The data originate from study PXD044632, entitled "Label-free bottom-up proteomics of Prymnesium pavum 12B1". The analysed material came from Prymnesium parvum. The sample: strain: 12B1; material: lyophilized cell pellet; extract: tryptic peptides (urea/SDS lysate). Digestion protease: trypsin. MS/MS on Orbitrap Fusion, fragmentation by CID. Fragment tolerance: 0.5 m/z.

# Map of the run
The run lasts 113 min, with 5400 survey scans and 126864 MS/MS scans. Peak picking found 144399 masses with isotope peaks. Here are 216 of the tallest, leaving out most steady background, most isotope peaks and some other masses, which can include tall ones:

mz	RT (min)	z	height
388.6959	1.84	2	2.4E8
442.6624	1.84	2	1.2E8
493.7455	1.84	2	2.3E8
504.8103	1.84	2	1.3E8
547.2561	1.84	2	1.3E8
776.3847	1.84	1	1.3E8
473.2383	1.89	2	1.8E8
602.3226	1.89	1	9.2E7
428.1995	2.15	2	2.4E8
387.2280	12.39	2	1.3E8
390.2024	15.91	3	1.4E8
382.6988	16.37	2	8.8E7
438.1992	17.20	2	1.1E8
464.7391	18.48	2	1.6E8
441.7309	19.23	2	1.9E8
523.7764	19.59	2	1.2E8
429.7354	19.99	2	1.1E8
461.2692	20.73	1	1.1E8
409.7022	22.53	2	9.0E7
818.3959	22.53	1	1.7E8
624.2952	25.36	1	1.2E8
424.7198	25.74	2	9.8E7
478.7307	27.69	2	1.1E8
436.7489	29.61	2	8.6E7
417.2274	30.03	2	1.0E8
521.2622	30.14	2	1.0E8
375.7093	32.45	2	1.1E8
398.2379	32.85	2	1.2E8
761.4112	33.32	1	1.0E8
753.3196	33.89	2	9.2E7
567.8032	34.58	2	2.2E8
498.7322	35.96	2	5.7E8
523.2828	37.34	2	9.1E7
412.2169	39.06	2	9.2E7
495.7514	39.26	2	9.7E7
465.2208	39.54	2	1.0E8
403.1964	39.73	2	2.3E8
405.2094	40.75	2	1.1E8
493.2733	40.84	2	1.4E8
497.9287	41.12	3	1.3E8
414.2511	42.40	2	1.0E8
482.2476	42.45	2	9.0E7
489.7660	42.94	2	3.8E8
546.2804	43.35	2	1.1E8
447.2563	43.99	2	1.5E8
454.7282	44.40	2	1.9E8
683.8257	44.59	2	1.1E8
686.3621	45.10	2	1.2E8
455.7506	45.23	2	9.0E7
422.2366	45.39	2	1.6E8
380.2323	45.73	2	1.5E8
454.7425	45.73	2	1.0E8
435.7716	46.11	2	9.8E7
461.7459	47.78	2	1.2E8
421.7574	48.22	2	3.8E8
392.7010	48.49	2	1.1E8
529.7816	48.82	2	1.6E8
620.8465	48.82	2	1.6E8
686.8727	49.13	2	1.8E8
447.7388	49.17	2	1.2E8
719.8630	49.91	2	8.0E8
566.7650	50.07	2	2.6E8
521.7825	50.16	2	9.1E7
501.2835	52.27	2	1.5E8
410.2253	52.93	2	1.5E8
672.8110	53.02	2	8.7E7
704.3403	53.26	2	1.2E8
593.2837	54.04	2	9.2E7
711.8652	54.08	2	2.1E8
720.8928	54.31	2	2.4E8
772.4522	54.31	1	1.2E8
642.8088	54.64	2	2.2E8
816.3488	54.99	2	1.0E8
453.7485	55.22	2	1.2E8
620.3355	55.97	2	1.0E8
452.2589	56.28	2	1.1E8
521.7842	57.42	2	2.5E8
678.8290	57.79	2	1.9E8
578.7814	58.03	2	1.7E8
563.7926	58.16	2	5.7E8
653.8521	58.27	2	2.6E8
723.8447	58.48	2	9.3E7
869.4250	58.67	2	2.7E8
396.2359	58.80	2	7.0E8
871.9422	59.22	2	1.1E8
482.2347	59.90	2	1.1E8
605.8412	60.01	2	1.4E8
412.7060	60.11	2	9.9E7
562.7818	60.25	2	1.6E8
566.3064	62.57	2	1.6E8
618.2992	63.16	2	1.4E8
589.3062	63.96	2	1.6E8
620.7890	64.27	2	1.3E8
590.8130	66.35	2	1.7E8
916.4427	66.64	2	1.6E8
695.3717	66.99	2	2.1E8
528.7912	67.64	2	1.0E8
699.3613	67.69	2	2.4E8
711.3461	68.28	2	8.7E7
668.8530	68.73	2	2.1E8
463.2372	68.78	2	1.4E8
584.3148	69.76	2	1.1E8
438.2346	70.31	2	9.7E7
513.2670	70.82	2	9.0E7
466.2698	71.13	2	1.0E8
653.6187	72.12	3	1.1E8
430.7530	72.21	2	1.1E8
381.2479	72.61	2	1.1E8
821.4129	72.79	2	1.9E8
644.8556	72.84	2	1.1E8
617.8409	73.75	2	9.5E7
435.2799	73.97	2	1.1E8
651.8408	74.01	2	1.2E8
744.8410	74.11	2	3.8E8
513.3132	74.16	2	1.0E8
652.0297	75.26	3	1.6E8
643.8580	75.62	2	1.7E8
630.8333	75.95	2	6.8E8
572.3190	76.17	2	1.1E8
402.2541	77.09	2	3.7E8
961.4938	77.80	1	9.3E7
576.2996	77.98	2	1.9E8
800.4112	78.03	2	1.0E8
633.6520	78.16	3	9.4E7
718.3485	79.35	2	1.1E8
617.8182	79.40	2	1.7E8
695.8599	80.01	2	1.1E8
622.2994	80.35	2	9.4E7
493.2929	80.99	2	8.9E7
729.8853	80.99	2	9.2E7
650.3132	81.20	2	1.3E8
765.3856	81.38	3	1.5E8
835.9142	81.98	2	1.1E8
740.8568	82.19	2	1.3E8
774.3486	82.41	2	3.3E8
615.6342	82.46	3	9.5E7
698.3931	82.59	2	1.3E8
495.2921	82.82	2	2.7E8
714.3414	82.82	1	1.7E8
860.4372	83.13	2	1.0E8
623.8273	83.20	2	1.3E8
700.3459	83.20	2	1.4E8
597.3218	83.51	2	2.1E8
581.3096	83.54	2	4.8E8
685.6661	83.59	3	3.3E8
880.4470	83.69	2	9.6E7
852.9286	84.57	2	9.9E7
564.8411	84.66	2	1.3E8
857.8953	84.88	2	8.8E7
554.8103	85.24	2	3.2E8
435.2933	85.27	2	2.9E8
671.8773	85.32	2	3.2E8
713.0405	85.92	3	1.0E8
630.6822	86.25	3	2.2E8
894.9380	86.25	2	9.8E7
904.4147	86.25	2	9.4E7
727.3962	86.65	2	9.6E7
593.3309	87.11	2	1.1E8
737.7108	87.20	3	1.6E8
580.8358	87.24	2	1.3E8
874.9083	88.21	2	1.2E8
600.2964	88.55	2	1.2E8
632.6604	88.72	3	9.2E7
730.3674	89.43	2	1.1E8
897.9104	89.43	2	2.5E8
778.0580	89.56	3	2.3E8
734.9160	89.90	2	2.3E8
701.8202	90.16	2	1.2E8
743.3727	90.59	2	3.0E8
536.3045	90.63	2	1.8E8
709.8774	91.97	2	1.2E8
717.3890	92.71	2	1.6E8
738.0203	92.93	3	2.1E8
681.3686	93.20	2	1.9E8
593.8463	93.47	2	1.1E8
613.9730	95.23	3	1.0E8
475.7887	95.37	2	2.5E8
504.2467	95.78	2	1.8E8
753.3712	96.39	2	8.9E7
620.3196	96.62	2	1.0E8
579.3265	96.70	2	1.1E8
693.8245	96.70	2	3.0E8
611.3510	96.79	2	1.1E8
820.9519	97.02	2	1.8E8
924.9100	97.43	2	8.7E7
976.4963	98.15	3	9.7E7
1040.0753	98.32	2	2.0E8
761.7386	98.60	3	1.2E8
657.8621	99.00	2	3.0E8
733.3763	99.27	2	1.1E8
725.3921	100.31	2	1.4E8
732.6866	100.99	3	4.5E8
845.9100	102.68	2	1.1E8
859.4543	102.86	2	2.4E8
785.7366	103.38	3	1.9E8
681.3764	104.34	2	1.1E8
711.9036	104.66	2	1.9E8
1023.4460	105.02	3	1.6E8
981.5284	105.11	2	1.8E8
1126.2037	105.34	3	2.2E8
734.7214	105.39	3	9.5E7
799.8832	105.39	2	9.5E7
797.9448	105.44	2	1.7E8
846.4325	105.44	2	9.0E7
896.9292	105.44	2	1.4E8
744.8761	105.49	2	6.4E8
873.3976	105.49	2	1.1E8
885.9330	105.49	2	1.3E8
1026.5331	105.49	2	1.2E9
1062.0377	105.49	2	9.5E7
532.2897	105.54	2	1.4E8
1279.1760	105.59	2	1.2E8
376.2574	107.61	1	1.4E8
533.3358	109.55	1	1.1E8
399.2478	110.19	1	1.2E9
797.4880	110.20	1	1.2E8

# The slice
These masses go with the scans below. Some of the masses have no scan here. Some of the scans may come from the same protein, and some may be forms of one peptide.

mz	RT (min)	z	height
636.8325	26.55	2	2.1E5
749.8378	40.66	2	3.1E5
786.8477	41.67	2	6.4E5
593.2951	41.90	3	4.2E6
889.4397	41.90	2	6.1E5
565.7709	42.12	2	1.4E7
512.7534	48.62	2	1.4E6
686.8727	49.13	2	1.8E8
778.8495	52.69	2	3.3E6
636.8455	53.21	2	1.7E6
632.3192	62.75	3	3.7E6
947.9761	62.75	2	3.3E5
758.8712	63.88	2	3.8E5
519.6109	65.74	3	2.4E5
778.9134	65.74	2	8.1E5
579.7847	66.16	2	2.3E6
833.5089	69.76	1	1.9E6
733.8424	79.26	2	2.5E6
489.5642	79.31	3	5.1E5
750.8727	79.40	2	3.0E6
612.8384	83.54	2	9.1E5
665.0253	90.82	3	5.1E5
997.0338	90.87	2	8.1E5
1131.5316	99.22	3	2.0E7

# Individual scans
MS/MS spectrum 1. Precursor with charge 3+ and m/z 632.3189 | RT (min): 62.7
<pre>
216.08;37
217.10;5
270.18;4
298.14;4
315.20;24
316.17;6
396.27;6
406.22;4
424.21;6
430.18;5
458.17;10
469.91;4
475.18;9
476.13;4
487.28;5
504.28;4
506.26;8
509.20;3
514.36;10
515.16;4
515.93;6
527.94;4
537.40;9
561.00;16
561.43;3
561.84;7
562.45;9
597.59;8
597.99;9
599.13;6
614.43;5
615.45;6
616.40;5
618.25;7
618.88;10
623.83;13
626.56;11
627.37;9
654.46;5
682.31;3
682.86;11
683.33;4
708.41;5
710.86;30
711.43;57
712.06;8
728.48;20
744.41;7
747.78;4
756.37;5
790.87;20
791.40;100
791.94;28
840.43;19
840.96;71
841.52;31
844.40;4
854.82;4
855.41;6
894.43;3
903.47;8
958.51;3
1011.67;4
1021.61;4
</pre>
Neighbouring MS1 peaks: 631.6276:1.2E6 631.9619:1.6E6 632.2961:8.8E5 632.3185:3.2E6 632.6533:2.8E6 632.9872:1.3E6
Ranked matches: {"TNVC(cam)GGAIALGHPLGASGSR": 0.99}
Labelled peaks: 216.08 -> b2; 298.14 -> b3-NH3; 315.20 -> b3; 406.22 -> y4; 458.17 -> b4-NH3; 469.91 -> y10++; 475.18 -> b4; 626.56 -> parent-H2O+++; 682.86 -> y15++; 710.86 -> y16++; 744.41 -> y8; 756.37 -> b8-NH3; 791.40 -> y17++; 840.43 -> y18++; 844.40 -> b9

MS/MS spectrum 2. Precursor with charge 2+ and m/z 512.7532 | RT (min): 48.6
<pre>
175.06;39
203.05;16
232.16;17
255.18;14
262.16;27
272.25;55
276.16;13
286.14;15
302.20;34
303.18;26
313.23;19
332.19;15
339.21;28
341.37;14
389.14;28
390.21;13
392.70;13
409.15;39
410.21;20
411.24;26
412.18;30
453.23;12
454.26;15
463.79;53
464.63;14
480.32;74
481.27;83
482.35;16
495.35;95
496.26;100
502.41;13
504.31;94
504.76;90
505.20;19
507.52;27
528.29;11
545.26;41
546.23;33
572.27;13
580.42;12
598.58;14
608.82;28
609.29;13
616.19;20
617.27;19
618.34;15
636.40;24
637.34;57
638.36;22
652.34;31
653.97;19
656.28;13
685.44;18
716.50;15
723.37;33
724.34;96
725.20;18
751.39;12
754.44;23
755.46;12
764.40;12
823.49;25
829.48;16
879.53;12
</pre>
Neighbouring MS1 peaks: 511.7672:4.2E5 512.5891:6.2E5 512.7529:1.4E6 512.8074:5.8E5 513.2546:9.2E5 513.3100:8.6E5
Ranked matches: {"SDVSGVAFSR": 0.99}
Labelled peaks: 175.06 -> a2 or y1; 203.05 -> b2; 262.16 -> y2; 302.20 -> b3; 389.14 -> b4; 409.15 -> y3; 480.32 -> y4; 545.26 -> b6; 636.40 -> y6; 723.37 -> y7

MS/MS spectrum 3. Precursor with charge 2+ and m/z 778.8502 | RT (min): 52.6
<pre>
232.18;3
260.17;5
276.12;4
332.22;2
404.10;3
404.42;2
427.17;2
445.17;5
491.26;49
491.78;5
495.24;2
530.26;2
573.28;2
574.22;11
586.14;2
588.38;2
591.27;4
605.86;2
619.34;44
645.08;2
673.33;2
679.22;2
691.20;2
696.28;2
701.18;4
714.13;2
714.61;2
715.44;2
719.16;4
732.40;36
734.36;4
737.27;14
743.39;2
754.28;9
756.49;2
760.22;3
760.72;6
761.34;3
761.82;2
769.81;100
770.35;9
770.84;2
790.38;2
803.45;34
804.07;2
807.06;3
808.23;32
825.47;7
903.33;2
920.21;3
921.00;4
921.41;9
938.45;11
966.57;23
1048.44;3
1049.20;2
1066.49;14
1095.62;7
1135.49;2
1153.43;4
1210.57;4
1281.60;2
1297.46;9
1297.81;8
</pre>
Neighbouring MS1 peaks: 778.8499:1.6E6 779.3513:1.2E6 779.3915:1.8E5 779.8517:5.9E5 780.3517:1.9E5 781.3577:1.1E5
Ranked matches: {"QMSDEYALQSQTR": 0.99}
Labelled peaks: 232.18 -> a2; 260.17 -> b2; 276.12 -> y2; 404.10 -> y3; 445.17 -> b4-NH3; 491.26 -> y4; 573.28 -> b5-H2O; 574.22 -> b5-NH3; 591.27 -> b5; 619.34 -> y5; 732.40 -> y6; 737.27 -> b6-NH3; 754.28 -> b6; 769.81 -> parent-H2O++; 803.45 -> y7; 808.23 -> b7-NH3; 825.47 -> b7; 921.41 -> b8-NH3; 938.45 -> b8; 966.57 -> y8; 1048.44 -> b9-H2O; 1066.49 -> b9; 1095.62 -> y9; 1135.49 -> b10-H2O; 1153.43 -> b10; 1210.57 -> y10; 1281.60 -> b11; 1297.46 -> y11

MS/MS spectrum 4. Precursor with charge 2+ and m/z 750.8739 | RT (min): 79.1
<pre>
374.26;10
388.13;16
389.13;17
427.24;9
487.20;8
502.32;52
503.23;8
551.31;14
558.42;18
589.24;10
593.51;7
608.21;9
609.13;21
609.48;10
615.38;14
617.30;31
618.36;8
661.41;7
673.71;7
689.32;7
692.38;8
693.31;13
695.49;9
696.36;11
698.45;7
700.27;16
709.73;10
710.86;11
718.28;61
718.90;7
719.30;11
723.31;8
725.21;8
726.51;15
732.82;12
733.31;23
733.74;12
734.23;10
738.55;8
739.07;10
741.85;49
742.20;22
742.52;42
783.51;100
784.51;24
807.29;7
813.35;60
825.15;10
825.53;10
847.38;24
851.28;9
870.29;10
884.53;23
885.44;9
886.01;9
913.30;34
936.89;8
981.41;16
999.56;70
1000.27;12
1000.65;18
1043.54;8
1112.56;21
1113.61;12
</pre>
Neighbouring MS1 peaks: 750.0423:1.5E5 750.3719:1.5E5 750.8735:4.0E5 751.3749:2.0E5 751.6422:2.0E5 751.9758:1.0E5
Ranked matches: {"AGMEIDTPALNVNR": 0.99}
Labelled peaks: 388.13 -> y3; 389.13 -> b4; 502.32 -> y4; 503.23 -> y4 13C; 589.24 -> a6; 615.38 -> y5; 617.30 -> b6; 618.36 -> b6 13C; 700.27 -> b7-H2O; 718.28 -> b7; 741.85 -> parent-H2O++; 783.51 -> y7; 784.51 -> y7 13C; 884.53 -> y8; 885.44 -> y8 13C; 999.56 -> y9; 1112.56 -> y10

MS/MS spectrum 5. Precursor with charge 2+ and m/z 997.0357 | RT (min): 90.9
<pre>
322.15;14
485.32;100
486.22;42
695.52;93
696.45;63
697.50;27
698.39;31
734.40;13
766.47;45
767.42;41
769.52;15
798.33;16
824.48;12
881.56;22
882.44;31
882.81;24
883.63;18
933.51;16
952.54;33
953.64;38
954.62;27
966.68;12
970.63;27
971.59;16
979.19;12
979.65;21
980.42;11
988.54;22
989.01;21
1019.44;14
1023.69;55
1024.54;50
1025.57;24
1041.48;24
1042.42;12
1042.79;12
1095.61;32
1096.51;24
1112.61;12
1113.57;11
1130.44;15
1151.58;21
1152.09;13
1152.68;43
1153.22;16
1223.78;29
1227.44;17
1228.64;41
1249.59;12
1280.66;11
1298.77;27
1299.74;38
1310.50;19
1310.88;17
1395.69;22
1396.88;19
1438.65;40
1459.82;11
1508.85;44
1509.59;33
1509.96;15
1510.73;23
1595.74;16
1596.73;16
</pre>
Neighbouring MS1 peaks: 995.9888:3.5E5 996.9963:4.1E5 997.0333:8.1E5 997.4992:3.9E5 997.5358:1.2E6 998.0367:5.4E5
Ranked matches: {"LSEILQSAGAAADAPLPGGVR": 0.90}
Labelled peaks: 485.32 -> y5; 486.22 -> y5 13C; 695.52 -> y7; 766.47 -> y8; 824.48 -> b8-H2O; 881.56 -> y9 or b9-H2O; 882.44 -> b9-NH3; 952.54 -> y10; 970.63 -> b10; 971.59 -> b10 13C; 1023.69 -> y11; 1041.48 -> b11; 1042.42 -> b11 13C; 1095.61 -> b12-NH3; 1096.51 -> b12-NH3 13C; 1112.61 -> b12; 1151.58 -> y13; 1280.66 -> b14-H2O; 1298.77 -> b14; 1395.69 -> b15; 1396.88 -> b15 13C; 1508.85 -> b16

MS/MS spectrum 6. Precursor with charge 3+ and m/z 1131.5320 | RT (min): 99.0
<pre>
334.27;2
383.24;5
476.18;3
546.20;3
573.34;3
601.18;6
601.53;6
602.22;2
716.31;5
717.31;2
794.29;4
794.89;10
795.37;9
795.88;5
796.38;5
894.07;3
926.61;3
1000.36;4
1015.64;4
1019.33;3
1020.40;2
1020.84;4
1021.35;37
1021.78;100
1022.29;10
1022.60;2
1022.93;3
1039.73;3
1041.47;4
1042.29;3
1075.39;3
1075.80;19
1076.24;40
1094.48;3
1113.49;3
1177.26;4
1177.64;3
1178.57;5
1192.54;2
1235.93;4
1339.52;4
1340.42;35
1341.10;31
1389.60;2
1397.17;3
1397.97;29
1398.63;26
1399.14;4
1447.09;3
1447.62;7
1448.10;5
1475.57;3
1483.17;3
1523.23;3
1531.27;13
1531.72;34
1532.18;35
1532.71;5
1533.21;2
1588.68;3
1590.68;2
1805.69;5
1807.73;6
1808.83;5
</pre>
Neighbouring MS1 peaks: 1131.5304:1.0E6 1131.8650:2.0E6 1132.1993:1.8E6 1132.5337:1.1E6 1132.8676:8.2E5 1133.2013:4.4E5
Ranked matches: unknown

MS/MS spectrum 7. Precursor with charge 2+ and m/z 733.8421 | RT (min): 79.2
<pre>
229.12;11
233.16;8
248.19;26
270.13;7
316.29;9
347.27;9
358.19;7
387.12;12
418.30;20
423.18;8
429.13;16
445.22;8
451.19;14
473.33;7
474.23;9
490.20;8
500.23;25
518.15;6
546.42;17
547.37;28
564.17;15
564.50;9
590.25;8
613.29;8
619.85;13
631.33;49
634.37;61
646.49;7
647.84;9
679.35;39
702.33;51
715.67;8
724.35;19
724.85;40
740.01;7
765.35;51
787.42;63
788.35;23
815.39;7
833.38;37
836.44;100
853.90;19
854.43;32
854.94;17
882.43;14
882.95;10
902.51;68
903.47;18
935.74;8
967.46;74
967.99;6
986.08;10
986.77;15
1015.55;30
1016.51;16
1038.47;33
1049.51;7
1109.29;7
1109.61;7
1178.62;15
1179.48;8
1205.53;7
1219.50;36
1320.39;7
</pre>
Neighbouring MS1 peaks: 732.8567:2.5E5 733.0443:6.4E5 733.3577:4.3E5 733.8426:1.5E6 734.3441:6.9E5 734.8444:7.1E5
Ranked matches: {"LDEAAMAMSEAVTK": 0.99}
Labelled peaks: 229.12 -> b2; 248.19 -> y2; 347.27 -> y3; 358.19 -> b3; 418.30 -> y4; 429.13 -> b4; 500.23 -> b5; 546.42 -> y11-H2O++; 547.37 -> y5; 613.29 -> b6-H2O; 619.85 -> y12++; 631.33 -> b6; 634.37 -> y6; 702.33 -> b7; 724.85 -> parent-H2O++; 765.35 -> y7; 815.39 -> b8-H2O; 833.38 -> b8; 836.44 -> y8; 967.46 -> y9; 1038.47 -> y10; 1049.51 -> b10; 1109.61 -> y11; 1219.50 -> b12

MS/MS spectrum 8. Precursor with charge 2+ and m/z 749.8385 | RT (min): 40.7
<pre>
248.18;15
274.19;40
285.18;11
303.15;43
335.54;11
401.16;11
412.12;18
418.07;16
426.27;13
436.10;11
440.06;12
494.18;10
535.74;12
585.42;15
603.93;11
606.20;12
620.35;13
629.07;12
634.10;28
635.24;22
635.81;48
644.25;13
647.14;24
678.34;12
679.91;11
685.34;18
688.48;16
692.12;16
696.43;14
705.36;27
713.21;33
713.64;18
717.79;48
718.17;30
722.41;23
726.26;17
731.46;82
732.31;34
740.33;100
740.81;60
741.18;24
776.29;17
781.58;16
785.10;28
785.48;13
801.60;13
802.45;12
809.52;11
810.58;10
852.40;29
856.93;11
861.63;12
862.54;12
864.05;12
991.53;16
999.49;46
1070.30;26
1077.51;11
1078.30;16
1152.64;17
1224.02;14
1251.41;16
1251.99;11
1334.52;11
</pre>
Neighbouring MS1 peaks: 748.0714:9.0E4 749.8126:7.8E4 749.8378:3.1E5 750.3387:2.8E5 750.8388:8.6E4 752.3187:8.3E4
Compared with scan 7, this peptide measures about 31.99 Da heavier. Shared peaks include scan 7's y2, y4 and y6. Shifted by that mass, divided by the ion's charge: scan 7's b12 to 1251.41, y9 to 999.49, y10 to 1070.30, y12++ to 635.81.
Ranked matches: {"LDEAAM(ox)AM(ox)SEAVTK": 0.99}
Labelled peaks: 248.18 -> y2; 401.16 -> a4 or y4-NH3; 418.07 -> y4; 535.74 -> y10++; 629.07 -> b6-H2O; 634.10 -> y6; 635.81 -> y12++; 647.14 -> b6; 718.17 -> b7; 740.81 -> parent-H2O++; 852.40 -> y8; 999.49 -> y9; 1070.30 -> y10; 1251.41 -> b12; 1334.52 -> b13-H2O

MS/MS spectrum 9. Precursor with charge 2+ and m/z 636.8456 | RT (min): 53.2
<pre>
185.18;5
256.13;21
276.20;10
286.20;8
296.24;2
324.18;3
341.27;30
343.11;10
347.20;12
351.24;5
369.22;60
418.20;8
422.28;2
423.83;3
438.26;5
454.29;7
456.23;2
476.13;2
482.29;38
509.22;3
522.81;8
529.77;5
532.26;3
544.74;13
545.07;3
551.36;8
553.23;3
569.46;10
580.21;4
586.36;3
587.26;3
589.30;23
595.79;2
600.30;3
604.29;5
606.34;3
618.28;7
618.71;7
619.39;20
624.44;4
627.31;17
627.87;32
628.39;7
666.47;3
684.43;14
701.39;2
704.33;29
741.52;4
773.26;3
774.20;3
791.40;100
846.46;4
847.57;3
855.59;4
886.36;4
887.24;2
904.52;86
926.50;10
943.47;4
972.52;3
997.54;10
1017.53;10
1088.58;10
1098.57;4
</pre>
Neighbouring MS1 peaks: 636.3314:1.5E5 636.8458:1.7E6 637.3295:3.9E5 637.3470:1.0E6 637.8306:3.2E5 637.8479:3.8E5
Ranked matches: {"IAAIISDGNAATR": 0.99}
Labelled peaks: 185.18 -> b2; 256.13 -> b3; 276.20 -> y2; 341.27 -> a4; 347.20 -> y3; 351.24 -> b4-H2O; 369.22 -> b4; 418.20 -> y4; 454.29 -> a5; 482.29 -> b5; 509.22 -> y10++; 532.26 -> y5; 544.74 -> y11++; 551.36 -> b6-H2O; 569.46 -> b6; 589.30 -> y6; 627.87 -> parent-H2O++; 666.47 -> b7-H2O; 684.43 -> b7; 704.33 -> y7; 741.52 -> b8; 773.26 -> y8-H2O; 791.40 -> y8; 855.59 -> b9; 886.36 -> y9-H2O; 887.24 -> y9-H2O 13C; 904.52 -> y9; 926.50 -> b10; 997.54 -> b11; 1017.53 -> y10; 1088.58 -> y11; 1098.57 -> b12

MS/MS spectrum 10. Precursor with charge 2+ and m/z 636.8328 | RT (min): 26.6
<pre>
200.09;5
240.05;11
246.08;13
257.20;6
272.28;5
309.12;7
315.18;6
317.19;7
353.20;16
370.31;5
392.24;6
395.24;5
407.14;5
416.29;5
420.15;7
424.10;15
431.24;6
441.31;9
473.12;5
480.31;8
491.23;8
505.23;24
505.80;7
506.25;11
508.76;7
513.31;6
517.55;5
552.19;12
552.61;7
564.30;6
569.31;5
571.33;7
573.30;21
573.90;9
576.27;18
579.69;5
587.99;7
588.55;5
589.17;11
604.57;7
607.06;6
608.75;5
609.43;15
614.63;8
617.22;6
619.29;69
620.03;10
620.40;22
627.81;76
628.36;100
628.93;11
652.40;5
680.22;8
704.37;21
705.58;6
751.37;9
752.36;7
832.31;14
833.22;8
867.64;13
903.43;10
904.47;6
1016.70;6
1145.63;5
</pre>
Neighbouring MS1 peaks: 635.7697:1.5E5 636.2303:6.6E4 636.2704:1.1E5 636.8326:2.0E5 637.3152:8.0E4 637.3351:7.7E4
Ranked matches: {"QQLAQQASTAAR": 0.99}
Labelled peaks: 240.05 -> b2-NH3; 246.08 -> y2; 257.20 -> b2; 317.19 -> y3; 370.31 -> b3; 424.10 -> b4-NH3; 441.31 -> b4; 505.23 -> y5; 508.76 -> y10++; 552.19 -> b5-NH3; 569.31 -> b5; 573.30 -> y11++; 576.27 -> y6; 627.81 -> parent-H2O++; 680.22 -> b6-NH3; 704.37 -> y7; 751.37 -> b7-NH3; 832.31 -> y8; 833.22 -> y8 13C; 903.43 -> y9; 904.47 -> y9 13C

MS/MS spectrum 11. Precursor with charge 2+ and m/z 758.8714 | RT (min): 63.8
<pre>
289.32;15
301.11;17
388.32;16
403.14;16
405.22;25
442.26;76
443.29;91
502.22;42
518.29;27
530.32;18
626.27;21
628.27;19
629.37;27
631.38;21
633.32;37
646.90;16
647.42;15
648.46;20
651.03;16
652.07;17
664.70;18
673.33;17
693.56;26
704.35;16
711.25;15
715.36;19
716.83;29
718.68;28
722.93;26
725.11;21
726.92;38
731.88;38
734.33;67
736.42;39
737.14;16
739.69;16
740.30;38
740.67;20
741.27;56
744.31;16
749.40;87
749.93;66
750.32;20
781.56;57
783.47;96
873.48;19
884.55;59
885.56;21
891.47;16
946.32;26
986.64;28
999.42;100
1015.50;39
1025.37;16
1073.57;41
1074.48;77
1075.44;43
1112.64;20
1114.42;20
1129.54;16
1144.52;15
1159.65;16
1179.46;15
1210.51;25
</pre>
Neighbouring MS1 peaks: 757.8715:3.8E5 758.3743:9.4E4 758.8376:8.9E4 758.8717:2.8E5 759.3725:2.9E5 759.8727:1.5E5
Compared with scan 4, this peptide measures about 15.99 Da heavier. The peaks in common include scan 4's y3, y4, y7, y8, y9 and y10. Shifted by that mass: that scan's b4 to 405.22, b6 to 633.32, b7 to 734.33.
Ranked matches: {"AGM(ox)EIDTPALNVNR": 0.99}
Labelled peaks: 289.32 -> y2; 388.32 -> y3; 405.22 -> b4; 502.22 -> y4; 518.29 -> b5; 633.32 -> b6; 734.33 -> b7; 749.40 -> parent-H2O++; 783.47 -> y7; 884.55 -> y8; 885.56 -> y8 13C; 999.42 -> y9; 1015.50 -> b10; 1112.64 -> y10; 1129.54 -> b11; 1210.51 -> b12-H2O

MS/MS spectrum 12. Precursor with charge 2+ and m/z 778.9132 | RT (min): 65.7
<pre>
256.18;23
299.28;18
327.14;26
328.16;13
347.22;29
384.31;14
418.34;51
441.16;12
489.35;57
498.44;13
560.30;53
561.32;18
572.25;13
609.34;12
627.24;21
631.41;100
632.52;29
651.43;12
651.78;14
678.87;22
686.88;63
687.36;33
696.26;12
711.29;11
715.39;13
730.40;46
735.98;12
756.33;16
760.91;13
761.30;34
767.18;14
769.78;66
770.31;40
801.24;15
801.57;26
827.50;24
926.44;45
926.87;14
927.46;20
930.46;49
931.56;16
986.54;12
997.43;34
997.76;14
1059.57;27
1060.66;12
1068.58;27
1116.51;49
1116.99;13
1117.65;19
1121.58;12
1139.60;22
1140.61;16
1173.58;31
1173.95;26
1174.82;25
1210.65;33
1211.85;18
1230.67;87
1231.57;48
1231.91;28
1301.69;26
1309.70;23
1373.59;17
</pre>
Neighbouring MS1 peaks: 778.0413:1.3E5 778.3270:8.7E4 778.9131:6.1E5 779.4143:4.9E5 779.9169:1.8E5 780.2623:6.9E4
Ranked matches: {"AIAAGGGEEAVAAAAVTK": 0.99}
Labelled peaks: 256.18 -> b3; 299.28 -> a4; 327.14 -> b4; 347.22 -> y3; 384.31 -> b5; 418.34 -> y4; 441.16 -> b6; 489.35 -> y5; 560.30 -> y6; 561.32 -> y6 13C; 609.34 -> b8-H2O; 627.24 -> b8; 631.41 -> y7; 632.52 -> y7 13C; 651.43 -> y15++; 686.88 -> y16++; 730.40 -> y8; 756.33 -> b9; 769.78 -> parent-H2O++; 801.57 -> y9; 827.50 -> b10; 926.44 -> b11; 930.46 -> y10; 931.56 -> y10 13C; 997.43 -> b12; 1059.57 -> y11; 1060.66 -> y11 13C; 1068.58 -> b13; 1116.51 -> y12; 1121.58 -> b14-H2O; 1139.60 -> b14; 1140.61 -> b14 13C; 1173.58 -> y13; 1210.65 -> b15; 1230.67 -> y14; 1231.57 -> y14 13C; 1301.69 -> y15; 1309.70 -> b16

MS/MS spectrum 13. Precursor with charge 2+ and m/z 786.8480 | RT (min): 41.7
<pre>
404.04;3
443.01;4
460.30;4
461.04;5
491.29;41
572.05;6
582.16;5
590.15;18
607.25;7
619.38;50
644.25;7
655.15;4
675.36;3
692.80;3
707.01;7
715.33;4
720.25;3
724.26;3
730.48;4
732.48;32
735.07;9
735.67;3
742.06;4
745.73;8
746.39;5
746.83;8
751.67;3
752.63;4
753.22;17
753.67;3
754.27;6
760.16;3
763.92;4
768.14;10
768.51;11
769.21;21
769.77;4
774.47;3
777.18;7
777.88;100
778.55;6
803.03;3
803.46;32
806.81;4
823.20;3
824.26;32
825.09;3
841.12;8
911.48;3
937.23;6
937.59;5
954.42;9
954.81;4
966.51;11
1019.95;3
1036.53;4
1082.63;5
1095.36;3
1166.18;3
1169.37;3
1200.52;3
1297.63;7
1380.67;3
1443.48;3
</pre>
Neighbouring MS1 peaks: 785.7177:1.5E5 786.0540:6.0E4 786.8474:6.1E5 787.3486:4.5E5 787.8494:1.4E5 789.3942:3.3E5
Relative to scan 3, the neutral mass is about 16.00 Da heavier. Recurring here: that scan's y4, y5, y6, y7 and y8. Shifted by that mass: that scan's b5 to 607.25, b8 to 954.42, b10 to 1169.37.
Ranked matches: {"QM(ox)SDEYALQSQTR": 0.99}
Labelled peaks: 460.30 -> b4-H2O; 491.29 -> y4; 590.15 -> b5-NH3; 607.25 -> b5; 619.38 -> y5; 715.33 -> y6-NH3; 732.48 -> y6; 753.22 -> b6-NH3; 777.88 -> parent-H2O++; 803.46 -> y7; 824.26 -> b7-NH3; 825.09 -> b7-NH3 13C; 954.42 -> b8; 966.51 -> y8; 1169.37 -> b10; 1380.67 -> b12-H2O

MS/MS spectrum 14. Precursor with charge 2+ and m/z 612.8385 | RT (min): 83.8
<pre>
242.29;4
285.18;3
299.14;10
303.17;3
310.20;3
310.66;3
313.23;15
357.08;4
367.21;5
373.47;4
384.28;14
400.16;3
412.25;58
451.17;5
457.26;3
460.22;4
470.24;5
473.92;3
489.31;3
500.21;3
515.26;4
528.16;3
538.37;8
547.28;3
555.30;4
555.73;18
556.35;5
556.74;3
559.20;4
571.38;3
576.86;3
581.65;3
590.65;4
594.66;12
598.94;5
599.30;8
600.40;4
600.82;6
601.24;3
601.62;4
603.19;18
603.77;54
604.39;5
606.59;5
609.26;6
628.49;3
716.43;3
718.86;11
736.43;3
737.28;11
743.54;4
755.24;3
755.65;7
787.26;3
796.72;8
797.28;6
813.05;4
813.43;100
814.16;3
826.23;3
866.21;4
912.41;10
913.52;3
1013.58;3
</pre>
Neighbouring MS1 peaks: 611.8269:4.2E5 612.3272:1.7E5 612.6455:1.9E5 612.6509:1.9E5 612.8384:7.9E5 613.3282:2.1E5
Ranked matches: {"ALGAVPLPEAMR": 0.99}
Labelled peaks: 242.29 -> b3; 285.18 -> a4; 313.23 -> b4; 384.28 -> a5; 412.25 -> b5; 489.31 -> y4-NH3; 603.19 -> y5; 603.77 -> parent-H2O++; 716.43 -> y6; 813.43 -> y7; 912.41 -> y8; 913.52 -> y8 13C

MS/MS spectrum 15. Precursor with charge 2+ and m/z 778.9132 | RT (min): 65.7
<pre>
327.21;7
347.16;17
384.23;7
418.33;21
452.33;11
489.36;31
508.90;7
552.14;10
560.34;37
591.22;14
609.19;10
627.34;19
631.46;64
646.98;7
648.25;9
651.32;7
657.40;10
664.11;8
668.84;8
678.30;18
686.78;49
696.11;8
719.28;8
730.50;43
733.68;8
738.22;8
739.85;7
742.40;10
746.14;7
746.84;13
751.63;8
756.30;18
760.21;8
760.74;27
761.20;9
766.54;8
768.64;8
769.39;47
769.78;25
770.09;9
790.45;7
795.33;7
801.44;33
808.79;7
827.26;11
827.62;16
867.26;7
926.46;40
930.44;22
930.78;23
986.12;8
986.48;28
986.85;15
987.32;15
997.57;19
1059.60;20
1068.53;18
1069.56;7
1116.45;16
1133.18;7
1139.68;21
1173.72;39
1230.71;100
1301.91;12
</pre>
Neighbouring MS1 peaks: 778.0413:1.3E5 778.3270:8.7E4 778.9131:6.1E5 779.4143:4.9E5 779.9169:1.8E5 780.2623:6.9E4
Same precursor as scan 12 and at about the same time. Shared peaks include that scan's y8, y9, y10, y11, y13, y14, y15++ and y16++.
Ranked matches: {"AIAAGGGEEAVAAAAVTK": 0.99}
Labelled peaks: 327.21 -> b4; 347.16 -> y3; 384.23 -> b5; 418.33 -> y4; 489.36 -> y5; 560.34 -> y6; 627.34 -> b8; 631.46 -> y7; 651.32 -> y15++; 686.78 -> y16++; 730.50 -> y8; 756.30 -> b9; 769.78 -> parent-H2O++; 801.44 -> y9; 926.46 -> b11; 930.44 -> y10; 997.57 -> b12; 1059.60 -> y11; 1068.53 -> b13; 1069.56 -> b13 13C; 1139.68 -> b14; 1173.72 -> y13; 1230.71 -> y14

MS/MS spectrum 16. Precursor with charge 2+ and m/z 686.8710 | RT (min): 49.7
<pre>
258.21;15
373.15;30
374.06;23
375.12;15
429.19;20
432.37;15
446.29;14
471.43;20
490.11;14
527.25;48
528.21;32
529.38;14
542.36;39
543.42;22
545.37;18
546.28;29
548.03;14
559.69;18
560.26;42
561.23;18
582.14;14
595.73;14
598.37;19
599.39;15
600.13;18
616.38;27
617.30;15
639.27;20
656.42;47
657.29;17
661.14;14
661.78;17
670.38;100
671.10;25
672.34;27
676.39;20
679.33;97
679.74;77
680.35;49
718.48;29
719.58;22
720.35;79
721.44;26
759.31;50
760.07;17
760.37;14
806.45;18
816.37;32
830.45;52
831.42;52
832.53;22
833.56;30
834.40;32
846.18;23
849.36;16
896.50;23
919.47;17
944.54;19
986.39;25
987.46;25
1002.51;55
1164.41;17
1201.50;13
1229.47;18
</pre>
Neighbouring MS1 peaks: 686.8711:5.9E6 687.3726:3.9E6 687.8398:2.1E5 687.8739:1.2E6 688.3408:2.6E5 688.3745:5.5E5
Ranked matches: unidentified

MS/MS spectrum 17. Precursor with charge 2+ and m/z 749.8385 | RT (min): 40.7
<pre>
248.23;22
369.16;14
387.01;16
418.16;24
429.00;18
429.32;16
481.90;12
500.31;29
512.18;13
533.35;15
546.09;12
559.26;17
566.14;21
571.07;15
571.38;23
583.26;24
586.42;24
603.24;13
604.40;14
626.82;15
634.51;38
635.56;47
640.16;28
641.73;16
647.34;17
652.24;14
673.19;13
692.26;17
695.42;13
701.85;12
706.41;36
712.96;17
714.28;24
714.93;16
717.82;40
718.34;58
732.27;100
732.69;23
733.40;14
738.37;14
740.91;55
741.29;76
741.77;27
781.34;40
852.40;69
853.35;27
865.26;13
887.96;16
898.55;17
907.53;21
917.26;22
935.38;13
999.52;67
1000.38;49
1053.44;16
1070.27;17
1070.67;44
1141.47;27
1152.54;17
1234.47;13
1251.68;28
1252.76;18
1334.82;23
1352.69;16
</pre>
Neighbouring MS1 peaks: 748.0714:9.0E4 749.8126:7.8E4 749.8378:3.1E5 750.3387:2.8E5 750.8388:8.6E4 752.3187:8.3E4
Same precursor as scan 8 and at about the same time. The peaks in common include scan 8's b7, b12, y2, y4, y6, y8, y9 and y10.
Ranked matches: {"LDEAAM(ox)AM(ox)SEAVTK": 0.99}
Labelled peaks: 248.23 -> y2; 418.16 -> y4; 429.00 -> b4; 500.31 -> b5; 571.38 -> y11++; 634.51 -> y6; 647.34 -> b6; 718.34 -> b7; 741.29 -> parent-H2O++; 781.34 -> y7; 852.40 -> y8; 853.35 -> y8 13C; 865.26 -> b8; 999.52 -> y9; 1000.38 -> y9 13C; 1053.44 -> y10-NH3 or a10; 1070.67 -> y10; 1141.47 -> y11; 1152.54 -> b11; 1251.68 -> b12; 1252.76 -> b12 13C; 1352.69 -> b13

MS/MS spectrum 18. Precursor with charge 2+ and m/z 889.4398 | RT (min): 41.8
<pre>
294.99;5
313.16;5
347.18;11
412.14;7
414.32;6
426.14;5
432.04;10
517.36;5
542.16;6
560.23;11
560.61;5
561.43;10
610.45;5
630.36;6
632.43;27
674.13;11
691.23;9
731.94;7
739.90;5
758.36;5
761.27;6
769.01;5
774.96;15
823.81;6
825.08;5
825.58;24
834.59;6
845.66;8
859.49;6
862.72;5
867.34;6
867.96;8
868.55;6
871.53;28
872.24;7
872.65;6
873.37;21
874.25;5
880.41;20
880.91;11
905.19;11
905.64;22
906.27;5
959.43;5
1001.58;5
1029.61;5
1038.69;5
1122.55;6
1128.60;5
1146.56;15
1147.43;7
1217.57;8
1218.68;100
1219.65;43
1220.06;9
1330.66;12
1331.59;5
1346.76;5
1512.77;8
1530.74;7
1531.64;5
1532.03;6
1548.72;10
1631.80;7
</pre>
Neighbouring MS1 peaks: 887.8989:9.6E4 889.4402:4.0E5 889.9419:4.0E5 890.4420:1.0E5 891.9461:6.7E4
Ranked matches: {"TQSDKPTDASDALTVTK": 0.99}
Labelled peaks: 347.18 -> y3; 414.32 -> b4-H2O; 432.04 -> b4; 542.16 -> b5-H2O; 560.23 -> b5; 632.43 -> y6; 674.13 -> y13++; 758.36 -> b7; 774.96 -> y15++; 834.59 -> y8; 873.37 -> b8; 874.25 -> b8 13C; 880.41 -> parent-H2O++; 905.64 -> y9; 1128.60 -> b11-H2O; 1146.56 -> b11; 1147.43 -> b11 13C; 1217.57 -> b12; 1218.68 -> y12; 1219.65 -> y12 13C; 1330.66 -> b13; 1331.59 -> b13 13C; 1346.76 -> y13; 1512.77 -> b15-H2O; 1548.72 -> y15; 1631.80 -> b16

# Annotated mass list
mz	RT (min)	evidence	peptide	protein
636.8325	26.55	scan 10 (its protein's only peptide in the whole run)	QQLAQQASTAAR	Chromo domain-containing protein (A0AB34JBW3) (rests on one peptide)
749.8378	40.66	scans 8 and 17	LDEAAM(ox)AM(ox)SEAVTK	Nucleosome assembly protein (A0AB34JB57)
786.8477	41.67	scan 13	QM(ox)SDEYALQSQTR	Uncharacterized protein (A0AB34JAB4)
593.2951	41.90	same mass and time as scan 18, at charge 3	TQSDKPTDASDALTVTK	Nucleosome assembly protein (A0AB34JB57)
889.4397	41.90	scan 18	TQSDKPTDASDALTVTK	Nucleosome assembly protein (A0AB34JB57)
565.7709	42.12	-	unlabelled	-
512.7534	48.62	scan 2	SDVSGVAFSR	Pyruvate, water dikinase (A0AB34IRL0)
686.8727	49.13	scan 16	unlabelled	-
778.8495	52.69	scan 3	QMSDEYALQSQTR	Uncharacterized protein (A0AB34JAB4)
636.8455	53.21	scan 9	IAAIISDGNAATR	Pyruvate, water dikinase (A0AB34IRL0)
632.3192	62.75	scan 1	TNVC(cam)GGAIALGHPLGASGSR	Uncharacterized protein (A0AB34JAB4)
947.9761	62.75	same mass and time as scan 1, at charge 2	TNVC(cam)GGAIALGHPLGASGSR	Uncharacterized protein (A0AB34JAB4)
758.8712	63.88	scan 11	AGM(ox)EIDTPALNVNR	Uncharacterized protein (A0AB34JAB4)
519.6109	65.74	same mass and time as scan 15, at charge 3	AIAAGGGEEAVAAAAVTK	Pyruvate, water dikinase (A0AB34IRL0)
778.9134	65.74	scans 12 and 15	AIAAGGGEEAVAAAAVTK	Pyruvate, water dikinase (A0AB34IRL0)
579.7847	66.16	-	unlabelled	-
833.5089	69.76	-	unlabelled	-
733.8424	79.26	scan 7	LDEAAMAMSEAVTK	Nucleosome assembly protein (A0AB34JB57)
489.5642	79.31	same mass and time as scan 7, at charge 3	LDEAAMAMSEAVTK	Nucleosome assembly protein (A0AB34JB57)
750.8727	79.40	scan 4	AGMEIDTPALNVNR	Uncharacterized protein (A0AB34JAB4)
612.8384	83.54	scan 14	ALGAVPLPEAMR	Pyruvate, water dikinase (A0AB34IRL0)
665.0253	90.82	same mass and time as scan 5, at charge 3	LSEILQSAGAAADAPLPGGVR	Pyruvate, water dikinase (A0AB34IRL0)
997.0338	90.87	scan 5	LSEILQSAGAAADAPLPGGVR	Pyruvate, water dikinase (A0AB34IRL0)
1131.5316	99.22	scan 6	unlabelled	-

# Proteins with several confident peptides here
- Scans 1, 3, 4, 11 and 13: 3 peptides of Uncharacterized protein (AB1Y20_002845, A0AB34JAB4). These scans cover residues 75-88, 177-189 and 340-359 of its 395 residues.
- Scans 2, 5, 9, 12, 14 and 15: 5 peptides of Pyruvate, water dikinase (AB1Y20_008811, A0AB34IRL0). These scans cover residues 62-82, 230-239, 281-298, 467-478 and 634-646 of its 1433 residues.
- Scans 7, 8, 17 and 18: 2 peptides of Nucleosome assembly protein (AB1Y20_002231, A0AB34JB57). These scans cover residues 17-30 and 242-258 of its 494 residues.